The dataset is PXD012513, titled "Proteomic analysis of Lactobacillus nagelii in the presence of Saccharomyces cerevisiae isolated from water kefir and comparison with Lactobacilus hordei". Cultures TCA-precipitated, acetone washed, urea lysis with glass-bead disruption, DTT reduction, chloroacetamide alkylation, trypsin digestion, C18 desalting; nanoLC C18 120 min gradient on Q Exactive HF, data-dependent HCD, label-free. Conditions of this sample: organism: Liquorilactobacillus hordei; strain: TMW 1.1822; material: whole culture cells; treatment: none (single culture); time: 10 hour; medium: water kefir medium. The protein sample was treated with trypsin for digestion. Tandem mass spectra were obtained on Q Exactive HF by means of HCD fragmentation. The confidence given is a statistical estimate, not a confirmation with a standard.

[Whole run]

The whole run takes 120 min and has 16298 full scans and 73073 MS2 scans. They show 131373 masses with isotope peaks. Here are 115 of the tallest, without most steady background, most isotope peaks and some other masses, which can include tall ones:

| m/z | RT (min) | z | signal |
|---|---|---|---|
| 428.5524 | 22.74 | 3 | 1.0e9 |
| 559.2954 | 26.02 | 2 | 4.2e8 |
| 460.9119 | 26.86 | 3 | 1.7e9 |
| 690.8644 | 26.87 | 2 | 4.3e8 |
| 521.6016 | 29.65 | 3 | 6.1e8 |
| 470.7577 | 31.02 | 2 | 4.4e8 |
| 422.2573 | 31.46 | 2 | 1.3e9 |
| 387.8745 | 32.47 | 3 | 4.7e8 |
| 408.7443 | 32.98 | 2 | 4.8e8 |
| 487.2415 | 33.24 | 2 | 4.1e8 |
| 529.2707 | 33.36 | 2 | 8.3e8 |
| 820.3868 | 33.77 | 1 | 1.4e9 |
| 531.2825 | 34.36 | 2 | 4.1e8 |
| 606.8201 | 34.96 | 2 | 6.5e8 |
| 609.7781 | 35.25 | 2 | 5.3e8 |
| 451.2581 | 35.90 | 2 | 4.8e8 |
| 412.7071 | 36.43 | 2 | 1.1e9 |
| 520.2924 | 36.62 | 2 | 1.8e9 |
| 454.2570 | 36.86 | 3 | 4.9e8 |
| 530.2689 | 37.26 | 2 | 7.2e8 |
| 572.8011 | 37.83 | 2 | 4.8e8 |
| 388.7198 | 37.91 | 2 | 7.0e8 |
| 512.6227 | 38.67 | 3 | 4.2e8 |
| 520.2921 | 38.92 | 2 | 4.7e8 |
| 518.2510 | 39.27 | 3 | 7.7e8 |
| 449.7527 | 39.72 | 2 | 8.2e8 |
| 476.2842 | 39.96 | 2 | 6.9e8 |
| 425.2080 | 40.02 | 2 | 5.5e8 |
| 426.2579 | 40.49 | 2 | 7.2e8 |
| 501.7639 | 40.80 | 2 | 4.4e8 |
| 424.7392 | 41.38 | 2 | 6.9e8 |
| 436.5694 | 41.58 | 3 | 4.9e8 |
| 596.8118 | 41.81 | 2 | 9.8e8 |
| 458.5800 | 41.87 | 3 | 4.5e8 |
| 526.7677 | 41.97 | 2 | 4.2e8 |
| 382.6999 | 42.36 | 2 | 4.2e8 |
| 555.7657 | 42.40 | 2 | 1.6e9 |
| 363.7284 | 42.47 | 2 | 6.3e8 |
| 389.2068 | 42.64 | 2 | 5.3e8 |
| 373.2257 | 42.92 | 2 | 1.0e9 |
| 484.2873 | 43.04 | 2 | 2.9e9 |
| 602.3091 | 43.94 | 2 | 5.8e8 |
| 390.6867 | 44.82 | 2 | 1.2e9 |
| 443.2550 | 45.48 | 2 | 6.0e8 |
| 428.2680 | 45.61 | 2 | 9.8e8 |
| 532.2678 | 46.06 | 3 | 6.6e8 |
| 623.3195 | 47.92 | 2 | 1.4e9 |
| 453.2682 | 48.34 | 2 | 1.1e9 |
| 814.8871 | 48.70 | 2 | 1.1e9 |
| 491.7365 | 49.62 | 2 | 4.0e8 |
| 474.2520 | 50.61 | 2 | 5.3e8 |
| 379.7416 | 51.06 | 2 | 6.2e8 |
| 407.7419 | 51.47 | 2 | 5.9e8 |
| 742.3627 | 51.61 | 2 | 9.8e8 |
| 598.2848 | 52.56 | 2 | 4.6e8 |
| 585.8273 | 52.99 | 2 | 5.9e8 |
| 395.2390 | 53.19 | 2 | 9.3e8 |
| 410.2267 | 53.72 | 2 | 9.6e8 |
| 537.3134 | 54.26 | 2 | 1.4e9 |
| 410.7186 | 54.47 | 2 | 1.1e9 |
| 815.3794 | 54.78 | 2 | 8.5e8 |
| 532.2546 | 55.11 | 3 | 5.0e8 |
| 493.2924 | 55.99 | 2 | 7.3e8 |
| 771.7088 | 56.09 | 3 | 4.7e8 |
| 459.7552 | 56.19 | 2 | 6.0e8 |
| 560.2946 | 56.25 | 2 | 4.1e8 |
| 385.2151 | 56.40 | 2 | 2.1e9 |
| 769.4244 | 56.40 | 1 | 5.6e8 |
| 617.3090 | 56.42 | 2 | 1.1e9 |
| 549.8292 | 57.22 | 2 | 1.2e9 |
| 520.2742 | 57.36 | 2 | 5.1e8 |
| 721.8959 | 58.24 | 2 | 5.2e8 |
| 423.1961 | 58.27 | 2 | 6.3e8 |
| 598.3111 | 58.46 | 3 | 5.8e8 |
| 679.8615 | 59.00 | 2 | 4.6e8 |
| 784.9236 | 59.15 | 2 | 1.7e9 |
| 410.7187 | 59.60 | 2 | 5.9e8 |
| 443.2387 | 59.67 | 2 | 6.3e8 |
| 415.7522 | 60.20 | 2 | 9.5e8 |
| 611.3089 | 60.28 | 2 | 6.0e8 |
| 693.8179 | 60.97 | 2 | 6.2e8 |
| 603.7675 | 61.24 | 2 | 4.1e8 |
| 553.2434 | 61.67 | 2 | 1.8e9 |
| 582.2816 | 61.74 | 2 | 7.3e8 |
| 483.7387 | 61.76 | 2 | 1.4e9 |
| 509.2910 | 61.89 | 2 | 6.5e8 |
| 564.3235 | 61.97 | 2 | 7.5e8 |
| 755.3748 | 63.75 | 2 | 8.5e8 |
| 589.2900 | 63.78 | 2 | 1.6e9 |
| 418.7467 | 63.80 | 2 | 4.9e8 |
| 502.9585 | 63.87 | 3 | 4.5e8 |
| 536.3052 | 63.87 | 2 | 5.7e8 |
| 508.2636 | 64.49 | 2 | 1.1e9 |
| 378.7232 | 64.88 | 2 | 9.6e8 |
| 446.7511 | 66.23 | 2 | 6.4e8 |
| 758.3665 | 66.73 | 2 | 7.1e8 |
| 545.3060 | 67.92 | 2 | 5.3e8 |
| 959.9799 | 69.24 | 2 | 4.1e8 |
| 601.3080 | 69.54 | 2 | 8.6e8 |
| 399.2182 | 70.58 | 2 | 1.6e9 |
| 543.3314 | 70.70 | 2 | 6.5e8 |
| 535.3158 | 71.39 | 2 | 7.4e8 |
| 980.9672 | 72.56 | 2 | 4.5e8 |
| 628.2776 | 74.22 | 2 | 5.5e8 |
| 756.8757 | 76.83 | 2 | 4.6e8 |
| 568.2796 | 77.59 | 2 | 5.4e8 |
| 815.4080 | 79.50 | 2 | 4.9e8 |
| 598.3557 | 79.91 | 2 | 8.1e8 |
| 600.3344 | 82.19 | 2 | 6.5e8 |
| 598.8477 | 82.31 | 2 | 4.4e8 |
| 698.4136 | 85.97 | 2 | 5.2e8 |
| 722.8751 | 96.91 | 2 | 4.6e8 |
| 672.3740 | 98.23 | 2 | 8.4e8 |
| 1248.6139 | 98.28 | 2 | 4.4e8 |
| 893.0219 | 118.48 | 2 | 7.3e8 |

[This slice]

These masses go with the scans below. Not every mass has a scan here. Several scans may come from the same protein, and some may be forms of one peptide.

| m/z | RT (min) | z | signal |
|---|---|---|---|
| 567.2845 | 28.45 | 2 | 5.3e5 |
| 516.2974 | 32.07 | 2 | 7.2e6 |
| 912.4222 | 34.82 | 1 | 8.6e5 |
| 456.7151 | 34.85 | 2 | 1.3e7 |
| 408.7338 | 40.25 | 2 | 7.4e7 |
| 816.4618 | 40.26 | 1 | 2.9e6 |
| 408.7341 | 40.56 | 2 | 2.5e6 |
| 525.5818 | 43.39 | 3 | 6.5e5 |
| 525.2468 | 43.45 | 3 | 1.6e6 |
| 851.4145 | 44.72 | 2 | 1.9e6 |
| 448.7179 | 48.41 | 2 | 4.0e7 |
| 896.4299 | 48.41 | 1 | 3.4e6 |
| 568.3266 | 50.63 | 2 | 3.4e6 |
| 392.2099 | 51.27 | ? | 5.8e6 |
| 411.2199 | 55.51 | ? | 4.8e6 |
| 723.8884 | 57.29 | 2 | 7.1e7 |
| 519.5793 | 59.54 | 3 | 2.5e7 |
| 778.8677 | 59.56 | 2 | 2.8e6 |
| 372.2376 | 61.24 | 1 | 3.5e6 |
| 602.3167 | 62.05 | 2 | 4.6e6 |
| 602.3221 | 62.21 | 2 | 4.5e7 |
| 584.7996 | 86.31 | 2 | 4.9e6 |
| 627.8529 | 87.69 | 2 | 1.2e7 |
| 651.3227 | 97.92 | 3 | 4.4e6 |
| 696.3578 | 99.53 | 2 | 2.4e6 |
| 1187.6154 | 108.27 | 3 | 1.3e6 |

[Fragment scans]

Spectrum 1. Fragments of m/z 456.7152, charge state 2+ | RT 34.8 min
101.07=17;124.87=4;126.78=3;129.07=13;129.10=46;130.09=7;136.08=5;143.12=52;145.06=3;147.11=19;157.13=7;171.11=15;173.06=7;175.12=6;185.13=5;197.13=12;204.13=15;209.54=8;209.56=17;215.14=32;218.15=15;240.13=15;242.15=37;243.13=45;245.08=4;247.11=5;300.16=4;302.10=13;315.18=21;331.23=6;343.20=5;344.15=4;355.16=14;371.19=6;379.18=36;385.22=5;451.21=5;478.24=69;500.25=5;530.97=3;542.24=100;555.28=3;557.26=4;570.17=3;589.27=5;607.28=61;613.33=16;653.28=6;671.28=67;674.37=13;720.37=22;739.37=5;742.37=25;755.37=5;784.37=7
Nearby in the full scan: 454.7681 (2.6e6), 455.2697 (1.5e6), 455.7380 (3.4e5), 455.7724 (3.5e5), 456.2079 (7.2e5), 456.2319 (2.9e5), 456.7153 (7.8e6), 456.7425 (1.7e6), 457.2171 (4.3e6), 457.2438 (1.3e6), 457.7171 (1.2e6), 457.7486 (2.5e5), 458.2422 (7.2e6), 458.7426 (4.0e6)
Candidate: GALEYGM(ox)R
Probability correct: 0.99
Alternatives: none found
From: Aspartyl/glutamyl-tRNA(Asn/Gln) amidotransferase subunit B (gatB, A0A3Q8CX12, Liquorilactobacillus hordei)
Peak identities: 101.07 is a2 | 129.07 is b2 | 136.08 is immonium Y | 175.12 is y1 | 242.15 is b3 | 315.18 is y3-CH4SO | 343.20 is a4 | 371.19 is b4 | 379.18 is y3 | 478.24 is y4-CH4SO | 542.24 is y4 | 607.28 is y5-CH4SO | 653.28 is y5-H2O | 671.28 is y5 | 720.37 is y6-CH4SO | 784.37 is y6

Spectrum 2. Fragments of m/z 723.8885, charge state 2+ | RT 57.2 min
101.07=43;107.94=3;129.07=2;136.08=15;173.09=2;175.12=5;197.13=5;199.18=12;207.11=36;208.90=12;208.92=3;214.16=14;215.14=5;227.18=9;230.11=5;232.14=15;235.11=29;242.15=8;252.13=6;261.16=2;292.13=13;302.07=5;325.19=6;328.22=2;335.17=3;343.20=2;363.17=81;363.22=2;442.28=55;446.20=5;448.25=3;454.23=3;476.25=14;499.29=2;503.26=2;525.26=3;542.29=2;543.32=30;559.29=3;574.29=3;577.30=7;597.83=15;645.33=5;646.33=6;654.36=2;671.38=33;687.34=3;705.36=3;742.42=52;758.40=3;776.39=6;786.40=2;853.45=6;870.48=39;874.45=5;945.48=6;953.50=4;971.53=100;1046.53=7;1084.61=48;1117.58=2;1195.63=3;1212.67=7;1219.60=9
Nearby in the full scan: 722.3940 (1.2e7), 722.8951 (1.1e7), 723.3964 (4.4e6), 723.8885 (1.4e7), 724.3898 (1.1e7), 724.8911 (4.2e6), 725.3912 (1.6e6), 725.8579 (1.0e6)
Candidate: AYQITQAQTPIGR
Probability correct: 0.99
Alternatives: none found
From: Aspartyl/glutamyl-tRNA(Asn/Gln) amidotransferase subunit B (gatB, A0A3Q8CX12, Liquorilactobacillus hordei)
Peak identities: 101.07 is immonium Q | 136.08 is immonium Y | 175.12 is y1 | 197.13 is internal IT-H2O | 207.11 is a2 | 214.16 is internal QI-CO | 215.14 is internal IT | 230.11 is internal TQ | 232.14 is y2 | 235.11 is b2 | 242.15 is internal QI | 292.13 is internal YQ | 325.19 is internal QIT-H2O | 335.17 is a3 | 343.20 is internal QIT | 363.17 is b3 | 442.28 is y4 | 448.25 is a4 | 476.25 is b4 | 543.32 is y5 | 559.29 is b5-H2O | 577.30 is b5 | 597.83 is y11-H2O²⁺ | 654.36 is y6-NH3 | 671.38 is y6 | 687.34 is b6-H2O | 705.36 is b6 | 742.42 is y7 | 776.39 is b7 | 853.45 is y8-NH3 | 870.48 is y8 | 971.53 is y9 | 1084.61 is y10 | 1195.63 is y11-NH3 | 1212.67 is y11
Apparently also in the isolation window: LLTATADLAANQNK (2+, m/z 722.40): 227.18 is b2 | 261.16 is y2 | 328.22 is b3 | 503.26 is y4 | 574.29 is y5 | 645.33 is y6

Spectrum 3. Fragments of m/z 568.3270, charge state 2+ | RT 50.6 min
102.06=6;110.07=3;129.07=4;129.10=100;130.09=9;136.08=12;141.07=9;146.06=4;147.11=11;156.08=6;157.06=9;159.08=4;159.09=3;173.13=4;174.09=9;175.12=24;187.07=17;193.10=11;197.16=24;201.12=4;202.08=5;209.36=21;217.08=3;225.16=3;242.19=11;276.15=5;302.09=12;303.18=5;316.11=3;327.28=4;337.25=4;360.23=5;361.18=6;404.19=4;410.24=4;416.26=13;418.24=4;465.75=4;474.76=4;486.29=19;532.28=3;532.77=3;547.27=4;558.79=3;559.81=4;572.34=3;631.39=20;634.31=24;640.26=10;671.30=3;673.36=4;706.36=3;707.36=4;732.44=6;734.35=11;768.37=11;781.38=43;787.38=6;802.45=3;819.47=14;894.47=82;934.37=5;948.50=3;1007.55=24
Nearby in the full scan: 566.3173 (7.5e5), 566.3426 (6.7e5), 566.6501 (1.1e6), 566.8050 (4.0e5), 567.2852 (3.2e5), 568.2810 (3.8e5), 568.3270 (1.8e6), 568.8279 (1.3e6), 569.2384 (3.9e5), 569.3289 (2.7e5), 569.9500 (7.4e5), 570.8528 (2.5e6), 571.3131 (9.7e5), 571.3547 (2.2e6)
Candidate: KIIFSESGVR
Probability correct: 0.99
Alternatives: none found
From: Exopolyphosphatase (BSQ49_02320, A0A3Q8CBB0, Liquorilactobacillus hordei)
Peak identities: 102.06 is immonium E | 175.12 is y1 | 225.16 is b2-NH3 | 242.19 is b2 | 327.28 is a3 | 418.24 is y4 | 559.81 is p-NH3²⁺ | 572.34 is b5-NH3 | 634.31 is y6 | 781.38 is y7 | 894.47 is y8 | 1007.55 is y9

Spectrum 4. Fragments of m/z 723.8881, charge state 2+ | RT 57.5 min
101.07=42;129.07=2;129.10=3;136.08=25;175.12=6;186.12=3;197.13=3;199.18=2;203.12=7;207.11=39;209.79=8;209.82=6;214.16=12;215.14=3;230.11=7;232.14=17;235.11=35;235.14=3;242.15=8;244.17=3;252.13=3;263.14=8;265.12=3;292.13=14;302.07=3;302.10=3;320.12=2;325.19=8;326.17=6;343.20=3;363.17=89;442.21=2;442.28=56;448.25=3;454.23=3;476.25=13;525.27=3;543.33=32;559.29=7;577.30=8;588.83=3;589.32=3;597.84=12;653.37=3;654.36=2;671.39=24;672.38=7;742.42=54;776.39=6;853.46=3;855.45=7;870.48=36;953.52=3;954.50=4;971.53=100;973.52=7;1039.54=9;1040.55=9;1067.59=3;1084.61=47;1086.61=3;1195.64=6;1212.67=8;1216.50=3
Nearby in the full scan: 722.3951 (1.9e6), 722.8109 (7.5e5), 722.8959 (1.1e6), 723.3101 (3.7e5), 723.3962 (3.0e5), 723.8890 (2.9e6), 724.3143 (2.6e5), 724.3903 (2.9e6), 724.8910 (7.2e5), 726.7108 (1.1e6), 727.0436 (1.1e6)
The same precursor as scan 2 and at about the same time. The peaks in common include that scan's y4, y5, y6, y7, y8, y9, y10 and y11.
Candidate: AYQITQAQTPIGR
Probability correct: 0.99
Alternatives: none found
From: Aspartyl/glutamyl-tRNA(Asn/Gln) amidotransferase subunit B (gatB, A0A3Q8CX12, Liquorilactobacillus hordei)
Peak identities: 101.07 is immonium Q | 136.08 is immonium Y | 175.12 is y1 | 197.13 is internal IT-H2O | 207.11 is a2 | 214.16 is internal QI-CO | 215.14 is internal IT | 230.11 is internal TQ | 232.14 is y2 | 235.11 is b2 | 242.15 is internal QI | 292.13 is internal YQ | 325.19 is internal QIT-H2O | 343.20 is internal QIT | 363.17 is b3 | 442.28 is y4 | 448.25 is a4 | 476.25 is b4 | 543.33 is y5 | 559.29 is b5-H2O | 577.30 is b5 | 597.84 is y11-H2O²⁺ | 653.37 is y6-H2O | 654.36 is y6-NH3 | 671.39 is y6 | 742.42 is y7 | 776.39 is b7 | 853.46 is y8-NH3 | 870.48 is y8 | 953.52 is y9-H2O | 954.50 is y9-NH3 | 971.53 is y9 | 1067.59 is y10-NH3 | 1084.61 is y10 | 1195.64 is y11-NH3 | 1212.67 is y11

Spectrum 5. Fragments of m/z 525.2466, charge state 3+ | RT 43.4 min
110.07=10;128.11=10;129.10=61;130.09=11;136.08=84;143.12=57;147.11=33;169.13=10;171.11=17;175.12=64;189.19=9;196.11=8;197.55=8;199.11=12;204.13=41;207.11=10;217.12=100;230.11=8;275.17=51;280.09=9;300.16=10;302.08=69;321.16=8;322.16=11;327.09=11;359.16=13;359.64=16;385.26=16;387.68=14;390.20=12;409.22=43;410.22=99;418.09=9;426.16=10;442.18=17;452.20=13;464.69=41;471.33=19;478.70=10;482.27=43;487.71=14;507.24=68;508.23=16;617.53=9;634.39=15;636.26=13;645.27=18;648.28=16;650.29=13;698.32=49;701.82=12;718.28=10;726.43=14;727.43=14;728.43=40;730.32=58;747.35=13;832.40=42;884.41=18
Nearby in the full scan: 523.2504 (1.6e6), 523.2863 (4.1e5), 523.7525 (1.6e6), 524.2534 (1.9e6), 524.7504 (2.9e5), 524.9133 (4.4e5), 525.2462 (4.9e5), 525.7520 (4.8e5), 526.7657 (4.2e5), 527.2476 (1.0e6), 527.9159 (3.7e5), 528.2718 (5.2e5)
Candidate: IGIEEM(ox)HVEEDAGK at M+1
Probability correct: 0.99
Alternatives: none found
From: Aspartyl/glutamyl-tRNA(Asn/Gln) amidotransferase subunit B (gatB, A0A3Q8CX12, Liquorilactobacillus hordei)
Peak identities: 110.07 is immonium H | 129.10 is y1-H2O | 130.09 is y1-NH3 | 143.12 is a2 | 147.11 is y1 | 171.11 is b2 | 204.13 is y2 | 275.17 is y3 | 300.16 is internal GIE | 390.20 is y4 | 636.26 is y11-H2O²⁺ | 645.27 is y11²⁺ | 648.28 is y6 | 698.32 is y13-CH4SO²⁺ | 701.82 is y12²⁺ | 730.32 is y13²⁺ | 747.35 is y7 | 884.41 is y8

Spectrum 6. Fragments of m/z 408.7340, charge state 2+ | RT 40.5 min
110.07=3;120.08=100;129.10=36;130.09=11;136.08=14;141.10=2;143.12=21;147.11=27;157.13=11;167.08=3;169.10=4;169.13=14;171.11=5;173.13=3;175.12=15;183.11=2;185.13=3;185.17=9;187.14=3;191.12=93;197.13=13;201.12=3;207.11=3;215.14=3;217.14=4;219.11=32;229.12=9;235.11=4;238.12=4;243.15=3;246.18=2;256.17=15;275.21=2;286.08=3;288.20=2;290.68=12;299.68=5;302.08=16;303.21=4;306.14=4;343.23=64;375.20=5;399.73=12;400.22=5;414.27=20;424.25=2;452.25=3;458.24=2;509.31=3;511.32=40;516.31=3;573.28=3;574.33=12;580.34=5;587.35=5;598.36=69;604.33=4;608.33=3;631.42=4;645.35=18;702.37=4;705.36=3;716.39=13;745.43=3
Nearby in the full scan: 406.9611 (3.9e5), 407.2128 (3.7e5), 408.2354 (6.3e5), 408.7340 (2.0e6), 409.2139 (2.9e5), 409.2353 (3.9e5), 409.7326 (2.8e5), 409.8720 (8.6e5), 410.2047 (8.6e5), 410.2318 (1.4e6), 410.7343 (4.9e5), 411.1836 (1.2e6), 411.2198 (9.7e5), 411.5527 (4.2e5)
Candidate: AFSPAPVK
Probability correct: 0.99
Alternatives: none found
From: Aspartyl/glutamyl-tRNA(Asn/Gln) amidotransferase subunit B (gatB, A0A3Q8CX12, Liquorilactobacillus hordei)
Peak identities: 120.08 is immonium F | 129.10 is y1-H2O | 130.09 is y1-NH3 | 141.10 is internal PA-CO | 147.11 is y1 | 169.10 is internal PA | 169.13 is internal PV-CO | 191.12 is a2 | 197.13 is internal PV | 207.11 is internal FS-CO | 219.11 is b2 | 235.11 is internal FS | 246.18 is y2 | 256.17 is y5²⁺ | 290.68 is y6-H2O²⁺ | 299.68 is y6²⁺ | 306.14 is b3 | 343.23 is y3 | 399.73 is p-H2O²⁺ | 400.22 is p-NH3²⁺ | 414.27 is y4 | 511.32 is y5 | 580.34 is y6-H2O | 598.36 is y6 | 745.43 is y7

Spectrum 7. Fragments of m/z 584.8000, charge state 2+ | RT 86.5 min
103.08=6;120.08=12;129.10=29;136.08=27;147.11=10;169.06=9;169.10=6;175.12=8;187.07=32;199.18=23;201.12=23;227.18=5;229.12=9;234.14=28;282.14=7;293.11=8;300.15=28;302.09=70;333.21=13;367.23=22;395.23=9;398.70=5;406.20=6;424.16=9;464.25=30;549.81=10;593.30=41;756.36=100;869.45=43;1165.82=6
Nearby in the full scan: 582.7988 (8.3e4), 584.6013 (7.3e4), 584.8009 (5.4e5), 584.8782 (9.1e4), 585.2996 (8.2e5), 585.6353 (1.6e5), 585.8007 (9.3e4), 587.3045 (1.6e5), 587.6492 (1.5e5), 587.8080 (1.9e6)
Candidate: EGLLYEMVSK
Probability correct: 0.99
Alternatives: none found
From: Exopolyphosphatase (BSQ49_02320, A0A3Q8CBB0, Liquorilactobacillus hordei)
Peak identities: 129.10 is y1-H2O | 136.08 is immonium Y | 147.11 is y1 | 169.06 is b2-H2O | 187.07 is b2 | 234.14 is y2 | 282.14 is b3-H2O | 293.11 is internal YE | 300.15 is b3 | 333.21 is y3 | 395.23 is b4-H2O | 424.16 is internal YEM | 464.25 is y4 | 593.30 is y5 | 756.36 is y6 | 869.45 is y7

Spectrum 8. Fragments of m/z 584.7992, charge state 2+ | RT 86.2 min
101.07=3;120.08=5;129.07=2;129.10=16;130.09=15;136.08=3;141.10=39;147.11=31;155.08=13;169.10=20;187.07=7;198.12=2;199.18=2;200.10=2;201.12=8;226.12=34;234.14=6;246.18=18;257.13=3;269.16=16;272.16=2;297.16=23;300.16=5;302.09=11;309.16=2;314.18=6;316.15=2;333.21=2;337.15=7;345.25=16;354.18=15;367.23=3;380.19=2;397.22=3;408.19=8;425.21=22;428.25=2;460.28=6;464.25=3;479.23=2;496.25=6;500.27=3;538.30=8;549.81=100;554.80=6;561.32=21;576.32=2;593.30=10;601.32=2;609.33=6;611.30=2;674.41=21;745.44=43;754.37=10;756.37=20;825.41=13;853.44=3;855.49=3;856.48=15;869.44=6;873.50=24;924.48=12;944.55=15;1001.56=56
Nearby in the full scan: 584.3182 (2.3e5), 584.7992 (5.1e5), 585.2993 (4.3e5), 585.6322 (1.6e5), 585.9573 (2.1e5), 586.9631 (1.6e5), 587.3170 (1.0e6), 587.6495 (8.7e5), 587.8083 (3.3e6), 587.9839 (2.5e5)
Same precursor as scan 7 and at about the same time. Recurring here: scan 7's b3, y1, y2, y3, y4, y5, y6 and y7.
Candidate: EGLLYEMVSK
Probability correct: 0.99
Alternatives: none found
From: Exopolyphosphatase (BSQ49_02320, A0A3Q8CBB0, Liquorilactobacillus hordei)
Peak identities: 129.10 is y1-H2O | 130.09 is y1-NH3 | 136.08 is immonium Y | 147.11 is y1 | 187.07 is b2 | 234.14 is y2 | 272.16 is a3 | 300.16 is b3 | 333.21 is y3 | 464.25 is y4 | 593.30 is y5 | 756.37 is y6 | 869.44 is y7

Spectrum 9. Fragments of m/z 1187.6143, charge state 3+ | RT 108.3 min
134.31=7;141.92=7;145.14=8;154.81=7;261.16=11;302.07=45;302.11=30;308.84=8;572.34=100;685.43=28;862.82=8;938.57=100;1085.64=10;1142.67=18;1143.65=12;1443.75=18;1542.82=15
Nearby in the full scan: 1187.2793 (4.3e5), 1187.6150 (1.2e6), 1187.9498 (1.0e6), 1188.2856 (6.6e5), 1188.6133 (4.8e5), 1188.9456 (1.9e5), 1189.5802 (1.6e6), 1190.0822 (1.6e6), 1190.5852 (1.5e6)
Candidate: AFSPAPVKYGVEQNTNTNVVDWGFPGVLPTINK at M+1
Probability correct: 0.85
Alternatives: none found
From: Aspartyl/glutamyl-tRNA(Asn/Gln) amidotransferase subunit B (gatB, A0A3Q8CX12, Liquorilactobacillus hordei)
Peak identities: 261.16 is y2 | 302.11 is internal DW | 572.34 is y5 | 685.43 is y6 | 938.57 is y9 | 1085.64 is y10 | 1142.67 is y11 | 1443.75 is y13 | 1542.82 is y14

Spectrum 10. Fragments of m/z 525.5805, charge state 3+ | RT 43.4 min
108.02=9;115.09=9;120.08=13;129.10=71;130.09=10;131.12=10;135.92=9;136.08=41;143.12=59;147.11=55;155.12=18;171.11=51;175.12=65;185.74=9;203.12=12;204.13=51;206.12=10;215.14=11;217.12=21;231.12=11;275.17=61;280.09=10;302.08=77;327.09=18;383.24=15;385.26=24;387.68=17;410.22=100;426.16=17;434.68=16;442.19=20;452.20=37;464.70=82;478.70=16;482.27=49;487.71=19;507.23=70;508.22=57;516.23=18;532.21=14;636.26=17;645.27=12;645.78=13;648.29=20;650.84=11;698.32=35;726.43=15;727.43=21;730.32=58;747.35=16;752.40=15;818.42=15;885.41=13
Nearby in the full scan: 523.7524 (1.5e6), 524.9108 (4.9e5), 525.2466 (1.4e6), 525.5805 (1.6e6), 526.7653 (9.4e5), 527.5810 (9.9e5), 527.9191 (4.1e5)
Candidate: IGIEEM(ox)HVEEDAGK at M+2
Probability correct: 0.99
Alternatives: none found
From: Aspartyl/glutamyl-tRNA(Asn/Gln) amidotransferase subunit B (gatB, A0A3Q8CX12, Liquorilactobacillus hordei)
Peak identities: 129.10 is y1-H2O | 130.09 is y1-NH3 | 143.12 is a2 | 147.11 is y1 | 171.11 is b2 | 204.13 is y2 | 275.17 is y3 | 516.23 is y9²⁺ | 636.26 is y11-H2O²⁺ | 645.27 is y11²⁺ | 648.29 is y6 | 698.32 is y13-CH4SO²⁺ | 730.32 is y13²⁺ | 747.35 is y7

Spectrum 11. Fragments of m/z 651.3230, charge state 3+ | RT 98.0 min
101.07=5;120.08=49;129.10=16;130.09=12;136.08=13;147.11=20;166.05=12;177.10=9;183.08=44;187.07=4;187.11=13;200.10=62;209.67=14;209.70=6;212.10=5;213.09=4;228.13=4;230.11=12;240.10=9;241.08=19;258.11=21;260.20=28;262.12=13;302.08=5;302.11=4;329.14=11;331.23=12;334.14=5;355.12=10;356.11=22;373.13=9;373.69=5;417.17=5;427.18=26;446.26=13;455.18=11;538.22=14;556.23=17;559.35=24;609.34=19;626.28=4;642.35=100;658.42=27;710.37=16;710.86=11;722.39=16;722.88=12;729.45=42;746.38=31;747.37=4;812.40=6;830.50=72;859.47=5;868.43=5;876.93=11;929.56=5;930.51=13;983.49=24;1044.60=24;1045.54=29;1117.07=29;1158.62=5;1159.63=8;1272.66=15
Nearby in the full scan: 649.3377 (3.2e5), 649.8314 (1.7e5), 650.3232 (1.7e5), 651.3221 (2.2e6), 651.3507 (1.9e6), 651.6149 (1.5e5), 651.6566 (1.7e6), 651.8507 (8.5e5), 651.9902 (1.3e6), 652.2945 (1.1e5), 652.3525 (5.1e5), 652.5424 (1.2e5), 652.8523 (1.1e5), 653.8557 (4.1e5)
Candidate: AQEGFFNLDAIHGYELK
Probability correct: 0.98
Alternatives: none found
From: Exopolyphosphatase (BSQ49_02320, A0A3Q8CBB0, Liquorilactobacillus hordei)
Peak identities: 101.07 is immonium Q | 120.08 is immonium F | 129.10 is y1-H2O | 130.09 is y1-NH3 | 136.08 is immonium Y | 147.11 is y1 | 183.08 is b2-NH3 | 200.10 is b2 | 260.20 is y2 | 329.14 is b3 | 334.14 is internal EGF | 373.69 is y6²⁺ | 710.37 is y12²⁺ | 746.38 is y6 | 812.40 is y14²⁺ | 859.47 is y7 | 868.43 is y15-NH3²⁺ | 876.93 is y15²⁺ | 930.51 is y8 | 1045.54 is y9 | 1158.62 is y10 | 1272.66 is y11

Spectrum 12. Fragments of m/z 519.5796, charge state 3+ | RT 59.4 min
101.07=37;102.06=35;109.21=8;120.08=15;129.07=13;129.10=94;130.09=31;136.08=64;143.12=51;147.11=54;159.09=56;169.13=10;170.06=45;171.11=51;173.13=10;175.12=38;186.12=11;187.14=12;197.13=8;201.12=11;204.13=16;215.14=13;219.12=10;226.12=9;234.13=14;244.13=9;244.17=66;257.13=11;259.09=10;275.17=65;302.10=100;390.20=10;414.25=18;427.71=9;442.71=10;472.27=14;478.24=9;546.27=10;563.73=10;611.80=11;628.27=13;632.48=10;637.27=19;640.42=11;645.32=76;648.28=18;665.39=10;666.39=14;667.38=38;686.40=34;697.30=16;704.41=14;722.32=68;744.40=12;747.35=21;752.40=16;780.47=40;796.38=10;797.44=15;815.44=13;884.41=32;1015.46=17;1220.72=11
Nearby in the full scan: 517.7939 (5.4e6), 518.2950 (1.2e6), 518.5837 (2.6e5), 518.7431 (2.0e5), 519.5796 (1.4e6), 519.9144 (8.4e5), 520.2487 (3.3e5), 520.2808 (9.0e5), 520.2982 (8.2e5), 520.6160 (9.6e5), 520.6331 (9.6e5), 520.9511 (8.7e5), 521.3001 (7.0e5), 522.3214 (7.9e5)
Candidate: IGIEEMHVEEDAGK
Probability correct: 0.99
Alternatives: none found
From: Aspartyl/glutamyl-tRNA(Asn/Gln) amidotransferase subunit B (gatB, A0A3Q8CX12, Liquorilactobacillus hordei)
Peak identities: 102.06 is immonium E | 129.10 is y1-H2O | 130.09 is y1-NH3 | 143.12 is a2 | 147.11 is y1 | 171.11 is b2 | 186.12 is y2-H2O | 204.13 is y2 | 275.17 is y3 | 390.20 is y4 | 442.71 is y8²⁺ | 628.27 is y11-H2O²⁺ | 637.27 is y11²⁺ | 648.28 is y6 | 722.32 is y13²⁺ | 747.35 is y7 | 884.41 is y8 | 1015.46 is y9
Apparently also in the isolation window: KTTAAGDVETIDLPK (3+, m/z 520.28): 244.17 is y2 | 472.27 is y4 | 645.32 is b7 | 686.40 is y6 | 815.44 is y7

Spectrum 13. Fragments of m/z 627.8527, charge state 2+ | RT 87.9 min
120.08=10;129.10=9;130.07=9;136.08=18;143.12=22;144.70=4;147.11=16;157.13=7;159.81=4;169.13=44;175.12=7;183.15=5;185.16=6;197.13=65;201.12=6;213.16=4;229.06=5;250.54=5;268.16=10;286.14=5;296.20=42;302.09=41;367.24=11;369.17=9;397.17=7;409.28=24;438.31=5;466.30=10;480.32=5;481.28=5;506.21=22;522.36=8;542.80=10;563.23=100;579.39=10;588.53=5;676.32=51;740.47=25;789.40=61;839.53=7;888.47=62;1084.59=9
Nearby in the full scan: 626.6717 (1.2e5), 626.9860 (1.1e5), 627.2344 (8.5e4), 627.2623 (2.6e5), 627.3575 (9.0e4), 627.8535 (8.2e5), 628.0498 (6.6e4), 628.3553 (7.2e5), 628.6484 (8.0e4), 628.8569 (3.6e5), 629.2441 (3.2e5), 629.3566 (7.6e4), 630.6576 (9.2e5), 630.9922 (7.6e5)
Candidate: GLPVVLLGGC(cam)NR
Probability correct: 0.99
Alternatives: none found
From: Exopolyphosphatase (BSQ49_02320, A0A3Q8CBB0, Liquorilactobacillus hordei)
Peak identities: 143.12 is a2 | 169.13 is internal PV-CO | 175.12 is y1 | 185.16 is internal VL-CO | 197.13 is internal PV | 213.16 is internal VL | 268.16 is b3 | 296.20 is internal PVV | 367.24 is b4 | 409.28 is internal LPVV | 438.31 is a5 | 466.30 is b5 | 506.21 is y4 | 522.36 is internal PVVLL | 542.80 is y10²⁺ | 563.23 is y5 | 579.39 is b6 | 676.32 is y6 | 789.40 is y7 | 888.47 is y8 | 1084.59 is y10

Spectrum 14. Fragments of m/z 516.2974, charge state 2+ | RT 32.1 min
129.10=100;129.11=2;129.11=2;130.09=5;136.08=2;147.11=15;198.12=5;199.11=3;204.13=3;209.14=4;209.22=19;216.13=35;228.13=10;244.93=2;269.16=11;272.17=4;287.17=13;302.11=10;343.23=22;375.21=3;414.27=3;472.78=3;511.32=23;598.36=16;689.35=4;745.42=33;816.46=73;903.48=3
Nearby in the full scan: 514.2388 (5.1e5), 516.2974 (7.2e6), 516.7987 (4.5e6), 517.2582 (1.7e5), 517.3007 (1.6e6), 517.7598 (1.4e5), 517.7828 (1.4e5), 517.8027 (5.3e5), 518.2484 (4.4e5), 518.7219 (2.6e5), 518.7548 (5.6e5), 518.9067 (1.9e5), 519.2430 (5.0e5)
Relative to scan 6, this peptide measures about 215.13 Da heavier. Shared peaks include scan 6's y1, y3, y4, y5, y6 and y7.
Candidate: SKAFSPAPVK
Probability correct: 0.99
Alternatives: none found
From: Aspartyl/glutamyl-tRNA(Asn/Gln) amidotransferase subunit B (gatB, A0A3Q8CX12, Liquorilactobacillus hordei)
Peak identities: 129.10 is y1-H2O | 130.09 is y1-NH3 | 147.11 is y1 | 198.12 is b2-H2O | 199.11 is b2-NH3 | 216.13 is b2 | 269.16 is b3-H2O | 287.17 is b3 | 343.23 is y3 | 414.27 is y4 | 472.78 is y9²⁺ | 511.32 is y5 | 598.36 is y6 | 689.35 is b7 | 745.42 is y7 | 816.46 is y8

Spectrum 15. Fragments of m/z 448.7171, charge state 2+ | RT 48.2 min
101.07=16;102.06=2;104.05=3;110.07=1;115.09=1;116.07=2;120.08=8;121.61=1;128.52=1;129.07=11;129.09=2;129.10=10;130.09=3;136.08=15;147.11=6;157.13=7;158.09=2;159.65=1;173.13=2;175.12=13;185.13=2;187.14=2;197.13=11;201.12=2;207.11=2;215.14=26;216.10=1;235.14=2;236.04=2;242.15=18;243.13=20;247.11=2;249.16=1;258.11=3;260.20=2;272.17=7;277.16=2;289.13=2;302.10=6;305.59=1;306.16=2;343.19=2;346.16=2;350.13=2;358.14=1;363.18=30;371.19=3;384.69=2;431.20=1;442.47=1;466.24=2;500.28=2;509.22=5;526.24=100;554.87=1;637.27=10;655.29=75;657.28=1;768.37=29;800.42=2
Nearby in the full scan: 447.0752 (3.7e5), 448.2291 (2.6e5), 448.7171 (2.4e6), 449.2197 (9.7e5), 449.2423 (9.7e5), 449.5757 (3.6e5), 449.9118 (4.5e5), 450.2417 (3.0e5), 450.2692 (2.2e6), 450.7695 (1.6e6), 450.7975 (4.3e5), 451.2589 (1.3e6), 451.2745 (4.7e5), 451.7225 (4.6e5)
Against scan 1, this peptide measures about 16.00 Da lighter. Recurring here: scan 1's b2, b3, b4 and y1. Moved by the same mass: that scan's y3 to 363.18, y4 to 526.24, y5 to 655.29, y6 to 768.37.
Candidate: GALEYGMR
Probability correct: 0.99
Alternatives: none found
From: Aspartyl/glutamyl-tRNA(Asn/Gln) amidotransferase subunit B (gatB, A0A3Q8CX12, Liquorilactobacillus hordei)
Peak identities: 101.07 is a2 | 102.06 is immonium E | 104.05 is immonium M | 129.07 is b2 | 136.08 is immonium Y | 157.13 is internal AL-CO | 158.09 is y1-NH3 | 175.12 is y1 | 185.13 is internal AL | 215.14 is internal LE-CO | 242.15 is b3 | 243.13 is internal LE | 289.13 is y2-NH3 | 306.16 is y2 | 346.16 is y3-NH3 | 350.13 is internal EYG | 363.18 is y3 | 371.19 is b4 | 384.69 is y6²⁺ | 509.22 is y4-NH3 | 526.24 is y4 | 637.27 is y5-H2O | 655.29 is y5 | 768.37 is y6

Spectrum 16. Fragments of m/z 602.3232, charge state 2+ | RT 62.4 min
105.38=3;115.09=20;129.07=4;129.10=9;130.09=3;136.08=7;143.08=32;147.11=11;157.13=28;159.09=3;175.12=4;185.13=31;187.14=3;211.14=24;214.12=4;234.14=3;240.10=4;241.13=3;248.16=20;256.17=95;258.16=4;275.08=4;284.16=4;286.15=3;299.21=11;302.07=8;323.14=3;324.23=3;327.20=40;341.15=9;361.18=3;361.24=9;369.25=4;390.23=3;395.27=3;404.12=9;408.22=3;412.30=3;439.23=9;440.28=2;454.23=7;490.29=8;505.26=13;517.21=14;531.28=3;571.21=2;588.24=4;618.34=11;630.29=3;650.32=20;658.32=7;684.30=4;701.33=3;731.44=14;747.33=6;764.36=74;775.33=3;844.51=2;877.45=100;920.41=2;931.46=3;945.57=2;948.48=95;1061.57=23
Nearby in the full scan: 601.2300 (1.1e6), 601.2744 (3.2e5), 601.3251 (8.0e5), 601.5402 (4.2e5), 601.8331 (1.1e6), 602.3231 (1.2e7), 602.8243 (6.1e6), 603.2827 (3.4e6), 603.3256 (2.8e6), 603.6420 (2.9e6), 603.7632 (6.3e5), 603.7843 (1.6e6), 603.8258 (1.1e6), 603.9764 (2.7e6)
Candidate: AALALNC(cam)EITK
Probability correct: 0.99
Alternatives: none found
From: Aspartyl/glutamyl-tRNA(Asn/Gln) amidotransferase subunit B (gatB, A0A3Q8CX12, Liquorilactobacillus hordei)
Peak identities: 115.09 is a2 | 129.10 is y1-H2O | 130.09 is y1-NH3 | 143.08 is b2 | 147.11 is y1 | 157.13 is internal AL-CO | 185.13 is internal AL | 248.16 is y2 | 256.17 is b3 | 275.08 is internal NC(cam) | 299.21 is a4 | 327.20 is b4 | 361.24 is y3 | 369.25 is internal ALAL | 404.12 is internal NC(cam)E | 439.23 is y7²⁺ | 490.29 is y4 | 517.21 is internal LNC(cam)E | 531.28 is y9²⁺ | 650.32 is y5 | 747.33 is y6-NH3 | 764.36 is y6 | 877.45 is y7 | 931.46 is y8-NH3 | 948.48 is y8 | 1061.57 is y9

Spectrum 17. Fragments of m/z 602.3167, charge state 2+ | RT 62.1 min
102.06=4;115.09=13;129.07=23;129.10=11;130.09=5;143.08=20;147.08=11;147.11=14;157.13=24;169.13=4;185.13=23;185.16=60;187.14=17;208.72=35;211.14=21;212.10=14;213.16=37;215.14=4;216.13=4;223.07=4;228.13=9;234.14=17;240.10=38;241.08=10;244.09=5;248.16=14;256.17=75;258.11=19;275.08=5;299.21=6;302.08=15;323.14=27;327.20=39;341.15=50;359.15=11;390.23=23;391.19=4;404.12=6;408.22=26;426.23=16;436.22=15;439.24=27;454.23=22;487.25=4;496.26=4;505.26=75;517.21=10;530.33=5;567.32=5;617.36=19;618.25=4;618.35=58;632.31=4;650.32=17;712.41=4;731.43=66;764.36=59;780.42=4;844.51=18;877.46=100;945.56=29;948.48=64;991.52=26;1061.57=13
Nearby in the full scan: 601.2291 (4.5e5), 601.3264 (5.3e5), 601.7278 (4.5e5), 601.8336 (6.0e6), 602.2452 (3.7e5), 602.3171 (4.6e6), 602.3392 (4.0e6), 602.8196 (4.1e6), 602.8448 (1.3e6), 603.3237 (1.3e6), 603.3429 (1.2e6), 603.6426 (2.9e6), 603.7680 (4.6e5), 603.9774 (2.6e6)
Same precursor as scan 16 and at about the same time. Recurring here: scan 16's b3, b4, y1, y2, y5, y6, y8 and y9.
Candidate: AALALNC(cam)EITK
Probability correct: 0.90
Alternatives: none found
From: Aspartyl/glutamyl-tRNA(Asn/Gln) amidotransferase subunit B (gatB, A0A3Q8CX12, Liquorilactobacillus hordei)
Peak identities: 102.06 is immonium E | 115.09 is a2 | 129.10 is y1-H2O | 130.09 is y1-NH3 | 143.08 is b2 | 147.11 is y1 | 248.16 is y2 | 256.17 is b3 | 299.21 is a4 | 327.20 is b4 | 404.12 is internal NC(cam)E | 517.21 is internal LNC(cam)E | 632.31 is y5-H2O | 650.32 is y5 | 764.36 is y6 | 948.48 is y8 | 1061.57 is y9

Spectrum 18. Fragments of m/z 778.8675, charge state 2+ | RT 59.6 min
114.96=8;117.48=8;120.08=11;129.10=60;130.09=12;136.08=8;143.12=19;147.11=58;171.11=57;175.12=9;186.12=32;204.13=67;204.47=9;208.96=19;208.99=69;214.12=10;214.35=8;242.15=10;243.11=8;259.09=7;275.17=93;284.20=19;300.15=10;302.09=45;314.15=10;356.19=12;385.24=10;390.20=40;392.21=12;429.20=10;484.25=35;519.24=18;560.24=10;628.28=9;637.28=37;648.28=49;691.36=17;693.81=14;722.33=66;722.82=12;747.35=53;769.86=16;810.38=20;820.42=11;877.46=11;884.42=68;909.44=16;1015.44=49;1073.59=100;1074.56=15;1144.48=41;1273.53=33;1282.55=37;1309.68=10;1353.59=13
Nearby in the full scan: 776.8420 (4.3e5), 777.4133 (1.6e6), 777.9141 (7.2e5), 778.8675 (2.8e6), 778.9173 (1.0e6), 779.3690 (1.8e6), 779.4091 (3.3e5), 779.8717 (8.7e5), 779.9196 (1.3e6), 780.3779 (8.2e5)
The same neutral mass as scan 12, in a different charge state and at about the same time. Recurring here: that scan's y3, y4, y6, y7, y8, y9, y11²⁺ and y13²⁺.
Candidate: IGIEEMHVEEDAGK
Probability correct: 0.99
Alternatives: none found
From: Aspartyl/glutamyl-tRNA(Asn/Gln) amidotransferase subunit B (gatB, A0A3Q8CX12, Liquorilactobacillus hordei)
Peak identities: 129.10 is y1-H2O | 130.09 is y1-NH3 | 143.12 is a2 | 147.11 is y1 | 171.11 is b2 | 186.12 is y2-H2O | 204.13 is y2 | 259.09 is internal EE | 275.17 is y3 | 284.20 is b3 | 300.15 is internal GIE | 390.20 is y4 | 429.20 is internal GIEE | 519.24 is y5 | 628.28 is y11-H2O²⁺ | 637.28 is y11²⁺ | 648.28 is y6 | 693.81 is y12²⁺ | 722.33 is y13²⁺ | 747.35 is y7 | 769.86 is p-H2O²⁺ | 810.38 is b7 | 884.42 is y8 | 909.44 is b8 | 1015.44 is y9 | 1144.48 is y10 | 1273.53 is y11 | 1282.55 is b11 | 1353.59 is b12

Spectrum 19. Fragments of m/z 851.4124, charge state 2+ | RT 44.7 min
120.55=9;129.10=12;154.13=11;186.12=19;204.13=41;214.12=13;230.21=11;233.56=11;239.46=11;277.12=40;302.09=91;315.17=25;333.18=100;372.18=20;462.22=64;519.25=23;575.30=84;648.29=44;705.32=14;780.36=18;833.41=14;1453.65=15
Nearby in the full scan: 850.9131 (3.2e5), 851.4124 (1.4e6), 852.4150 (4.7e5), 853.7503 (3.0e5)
Candidate: KIGIEEM(ox)HVEEDAGK at M+1
Probability correct: 0.60
Alternatives: none found
From: Aspartyl/glutamyl-tRNA(Asn/Gln) amidotransferase subunit B (gatB, A0A3Q8CX12, Liquorilactobacillus hordei), if the peptide is right
Peak identities: 129.10 is y1-H2O | 186.12 is y2-H2O | 204.13 is y2 | 519.25 is y5 | 648.29 is y6 | 705.32 is b12-NH3²⁺

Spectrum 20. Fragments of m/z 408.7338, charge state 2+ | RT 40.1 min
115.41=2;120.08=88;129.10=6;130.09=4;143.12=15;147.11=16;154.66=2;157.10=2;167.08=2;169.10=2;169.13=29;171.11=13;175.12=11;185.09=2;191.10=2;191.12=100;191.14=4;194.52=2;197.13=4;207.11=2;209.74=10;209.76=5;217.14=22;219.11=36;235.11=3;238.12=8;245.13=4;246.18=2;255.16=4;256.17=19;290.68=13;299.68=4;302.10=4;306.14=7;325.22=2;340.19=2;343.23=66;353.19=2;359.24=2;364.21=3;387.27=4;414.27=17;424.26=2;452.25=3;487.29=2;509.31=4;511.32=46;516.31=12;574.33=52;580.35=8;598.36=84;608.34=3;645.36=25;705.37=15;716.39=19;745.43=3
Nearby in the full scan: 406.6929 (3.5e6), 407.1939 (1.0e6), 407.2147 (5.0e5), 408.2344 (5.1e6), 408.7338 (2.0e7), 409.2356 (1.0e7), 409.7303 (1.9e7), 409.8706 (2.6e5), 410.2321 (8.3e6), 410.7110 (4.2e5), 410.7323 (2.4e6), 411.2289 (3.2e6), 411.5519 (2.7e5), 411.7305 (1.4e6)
Same precursor as scan 6 and at about the same time. The peaks in common include scan 6's y2, y3, y4, y5, y5²⁺, y6, y6²⁺ and y7.
Candidate: AFSPAPVK
Probability correct: 0.99
Alternatives: none found
From: Aspartyl/glutamyl-tRNA(Asn/Gln) amidotransferase subunit B (gatB, A0A3Q8CX12, Liquorilactobacillus hordei)
Peak identities: 120.08 is immonium F | 129.10 is y1-H2O | 130.09 is y1-NH3 | 147.11 is y1 | 157.10 is internal SP-CO | 167.08 is internal SP-H2O | 169.10 is internal PA | 169.13 is internal PV-CO | 185.09 is internal SP | 191.12 is a2 | 197.13 is internal PV | 207.11 is internal FS-CO | 219.11 is b2 | 235.11 is internal FS | 246.18 is y2 | 256.17 is y5²⁺ | 290.68 is y6-H2O²⁺ | 299.68 is y6²⁺ | 306.14 is b3 | 325.22 is y3-H2O | 343.23 is y3 | 364.21 is y7-H2O²⁺ | 414.27 is y4 | 511.32 is y5 | 580.35 is y6-H2O | 598.36 is y6 | 745.43 is y7

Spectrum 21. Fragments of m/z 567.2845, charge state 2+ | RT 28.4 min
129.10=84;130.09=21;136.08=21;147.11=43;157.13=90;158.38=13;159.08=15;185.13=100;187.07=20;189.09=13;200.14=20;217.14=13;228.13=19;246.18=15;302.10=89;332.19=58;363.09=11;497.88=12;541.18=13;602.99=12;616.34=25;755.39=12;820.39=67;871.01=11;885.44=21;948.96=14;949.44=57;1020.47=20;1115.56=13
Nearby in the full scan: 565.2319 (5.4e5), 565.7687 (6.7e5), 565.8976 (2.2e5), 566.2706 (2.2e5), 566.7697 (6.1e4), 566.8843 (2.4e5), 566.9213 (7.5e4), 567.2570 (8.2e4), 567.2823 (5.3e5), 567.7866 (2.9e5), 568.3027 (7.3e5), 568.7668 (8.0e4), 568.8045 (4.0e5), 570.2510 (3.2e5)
Candidate: LAEGM(ox)GNIGQK
Probability correct: 0.99
Alternatives: none found
From: Exopolyphosphatase (BSQ49_02320, A0A3Q8CBB0, Liquorilactobacillus hordei)
Peak identities: 129.10 is y1-H2O | 130.09 is y1-NH3 | 147.11 is y1 | 157.13 is a2 | 159.08 is internal EG-CO | 185.13 is b2 | 187.07 is internal EG | 200.14 is internal NI-CO | 228.13 is internal NI | 332.19 is y3 | 616.34 is y6 | 820.39 is y8 | 885.44 is y9-CH4SO | 949.44 is y9 | 1020.47 is y10

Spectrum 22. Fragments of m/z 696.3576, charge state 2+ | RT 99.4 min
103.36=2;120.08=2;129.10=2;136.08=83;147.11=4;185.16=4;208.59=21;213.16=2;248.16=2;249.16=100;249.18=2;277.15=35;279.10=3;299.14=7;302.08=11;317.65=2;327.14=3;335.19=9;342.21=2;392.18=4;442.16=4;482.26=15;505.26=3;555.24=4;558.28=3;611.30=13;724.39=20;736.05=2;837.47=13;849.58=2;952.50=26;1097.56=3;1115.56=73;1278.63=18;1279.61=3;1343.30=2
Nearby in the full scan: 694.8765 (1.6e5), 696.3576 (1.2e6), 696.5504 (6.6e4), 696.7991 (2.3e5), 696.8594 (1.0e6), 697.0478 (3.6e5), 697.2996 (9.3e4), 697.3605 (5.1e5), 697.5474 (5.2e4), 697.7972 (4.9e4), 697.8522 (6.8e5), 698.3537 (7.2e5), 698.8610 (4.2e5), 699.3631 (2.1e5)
Candidate: IYYDLLEFSTK
Probability correct: 0.99
Alternatives: none found
From: Exopolyphosphatase (BSQ49_02320, A0A3Q8CBB0, Liquorilactobacillus hordei)
Peak identities: 120.08 is immonium F | 129.10 is y1-H2O | 136.08 is immonium Y | 147.11 is y1 | 248.16 is y2 | 249.16 is a2 | 277.15 is b2 | 279.10 is internal YD | 335.19 is y3 | 392.18 is internal YDL | 442.16 is internal YYD | 482.26 is y4 | 505.26 is internal YDLL | 555.24 is b4 | 558.28 is y9²⁺ | 611.30 is y5 | 724.39 is y6 | 837.47 is y7 | 952.50 is y8 | 1097.56 is y9-H2O | 1115.56 is y9 | 1278.63 is y10

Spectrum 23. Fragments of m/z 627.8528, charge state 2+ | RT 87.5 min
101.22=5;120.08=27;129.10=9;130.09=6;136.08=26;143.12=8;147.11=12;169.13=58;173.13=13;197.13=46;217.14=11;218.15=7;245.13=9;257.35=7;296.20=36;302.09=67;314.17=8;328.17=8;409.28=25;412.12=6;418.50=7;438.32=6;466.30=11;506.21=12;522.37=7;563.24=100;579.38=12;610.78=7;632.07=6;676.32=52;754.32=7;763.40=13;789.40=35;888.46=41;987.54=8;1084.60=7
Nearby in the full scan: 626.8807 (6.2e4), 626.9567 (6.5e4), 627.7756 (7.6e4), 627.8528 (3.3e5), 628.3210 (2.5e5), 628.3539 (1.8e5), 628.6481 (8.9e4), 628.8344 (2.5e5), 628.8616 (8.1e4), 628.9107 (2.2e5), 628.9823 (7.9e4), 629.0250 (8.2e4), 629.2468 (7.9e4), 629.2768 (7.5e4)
The same precursor as scan 13 and at about the same time. The peaks in common include that scan's b5, b6, y4, y5, y6, y7, y8 and y10.
Candidate: GLPVVLLGGC(cam)NR
Probability correct: 0.99
Alternatives: none found
From: Exopolyphosphatase (BSQ49_02320, A0A3Q8CBB0, Liquorilactobacillus hordei)
Peak identities: 143.12 is a2 | 296.20 is internal PVV | 409.28 is internal LPVV | 466.30 is b5 | 506.21 is y4 | 563.24 is y5 | 579.38 is b6 | 676.32 is y6 | 789.40 is y7 | 888.46 is y8 | 987.54 is y9 | 1084.60 is y10

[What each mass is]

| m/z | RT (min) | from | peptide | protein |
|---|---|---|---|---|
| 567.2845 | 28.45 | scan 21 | LAEGM(ox)GNIGQK | Exopolyphosphatase (A0A3Q8CBB0) |
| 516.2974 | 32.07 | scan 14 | SKAFSPAPVK | gatB |
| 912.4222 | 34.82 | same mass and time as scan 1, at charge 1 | GALEYGM(ox)R | gatB |
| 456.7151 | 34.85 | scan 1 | GALEYGM(ox)R | gatB |
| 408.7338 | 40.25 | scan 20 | AFSPAPVK | gatB |
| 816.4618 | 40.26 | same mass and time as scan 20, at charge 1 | AFSPAPVK | gatB |
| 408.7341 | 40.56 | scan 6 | AFSPAPVK | gatB |
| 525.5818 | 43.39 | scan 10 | IGIEEM(ox)HVEEDAGK at M+2 | gatB |
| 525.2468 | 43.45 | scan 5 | IGIEEM(ox)HVEEDAGK at M+1 | gatB |
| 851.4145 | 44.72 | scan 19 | KIGIEEM(ox)HVEEDAGK at M+1 (uncertain) | gatB, if the peptide is right |
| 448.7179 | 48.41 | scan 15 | GALEYGMR | gatB |
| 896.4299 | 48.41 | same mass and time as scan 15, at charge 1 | GALEYGMR | gatB |
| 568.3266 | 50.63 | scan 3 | KIIFSESGVR | Exopolyphosphatase (A0A3Q8CBB0) |
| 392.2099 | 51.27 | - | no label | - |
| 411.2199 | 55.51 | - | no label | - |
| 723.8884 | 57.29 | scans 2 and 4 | AYQITQAQTPIGR | gatB |
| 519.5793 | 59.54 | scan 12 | IGIEEMHVEEDAGK | gatB |
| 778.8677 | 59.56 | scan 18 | IGIEEMHVEEDAGK | gatB |
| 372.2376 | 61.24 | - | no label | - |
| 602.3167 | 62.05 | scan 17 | AALALNC(cam)EITK | gatB |
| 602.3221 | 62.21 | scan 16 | AALALNC(cam)EITK | gatB |
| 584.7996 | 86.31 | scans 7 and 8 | EGLLYEMVSK | Exopolyphosphatase (A0A3Q8CBB0) |
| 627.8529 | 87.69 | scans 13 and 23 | GLPVVLLGGC(cam)NR | Exopolyphosphatase (A0A3Q8CBB0) |
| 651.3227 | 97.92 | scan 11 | AQEGFFNLDAIHGYELK | Exopolyphosphatase (A0A3Q8CBB0) |
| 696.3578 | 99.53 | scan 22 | IYYDLLEFSTK | Exopolyphosphatase (A0A3Q8CBB0) |
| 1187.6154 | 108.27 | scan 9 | AFSPAPVKYGVEQNTNTNVVDWGFPGVLPTINK at M+1 | gatB |

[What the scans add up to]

- Scans 1, 2, 4, 5, 6, 9, 10, 12, 14, 15, 16, 17, 18 and 20: 7 peptides of Aspartyl/glutamyl-tRNA(Asn/Gln) amidotransferase subunit B (gatB, A0A3Q8CX12, Liquorilactobacillus hordei). These scans cover residues 19-72, 89-101 and 116-129 of its 476 residues. Scan 19 may belong here too.
- Scans 3, 7, 8, 11, 13, 21, 22 and 23: 6 peptides of Exopolyphosphatase (BSQ49_02320, A0A3Q8CBB0, Liquorilactobacillus hordei). These scans cover residues 41-51, 204-215, 223-239, 246-256 and 290-309 of its 312 residues.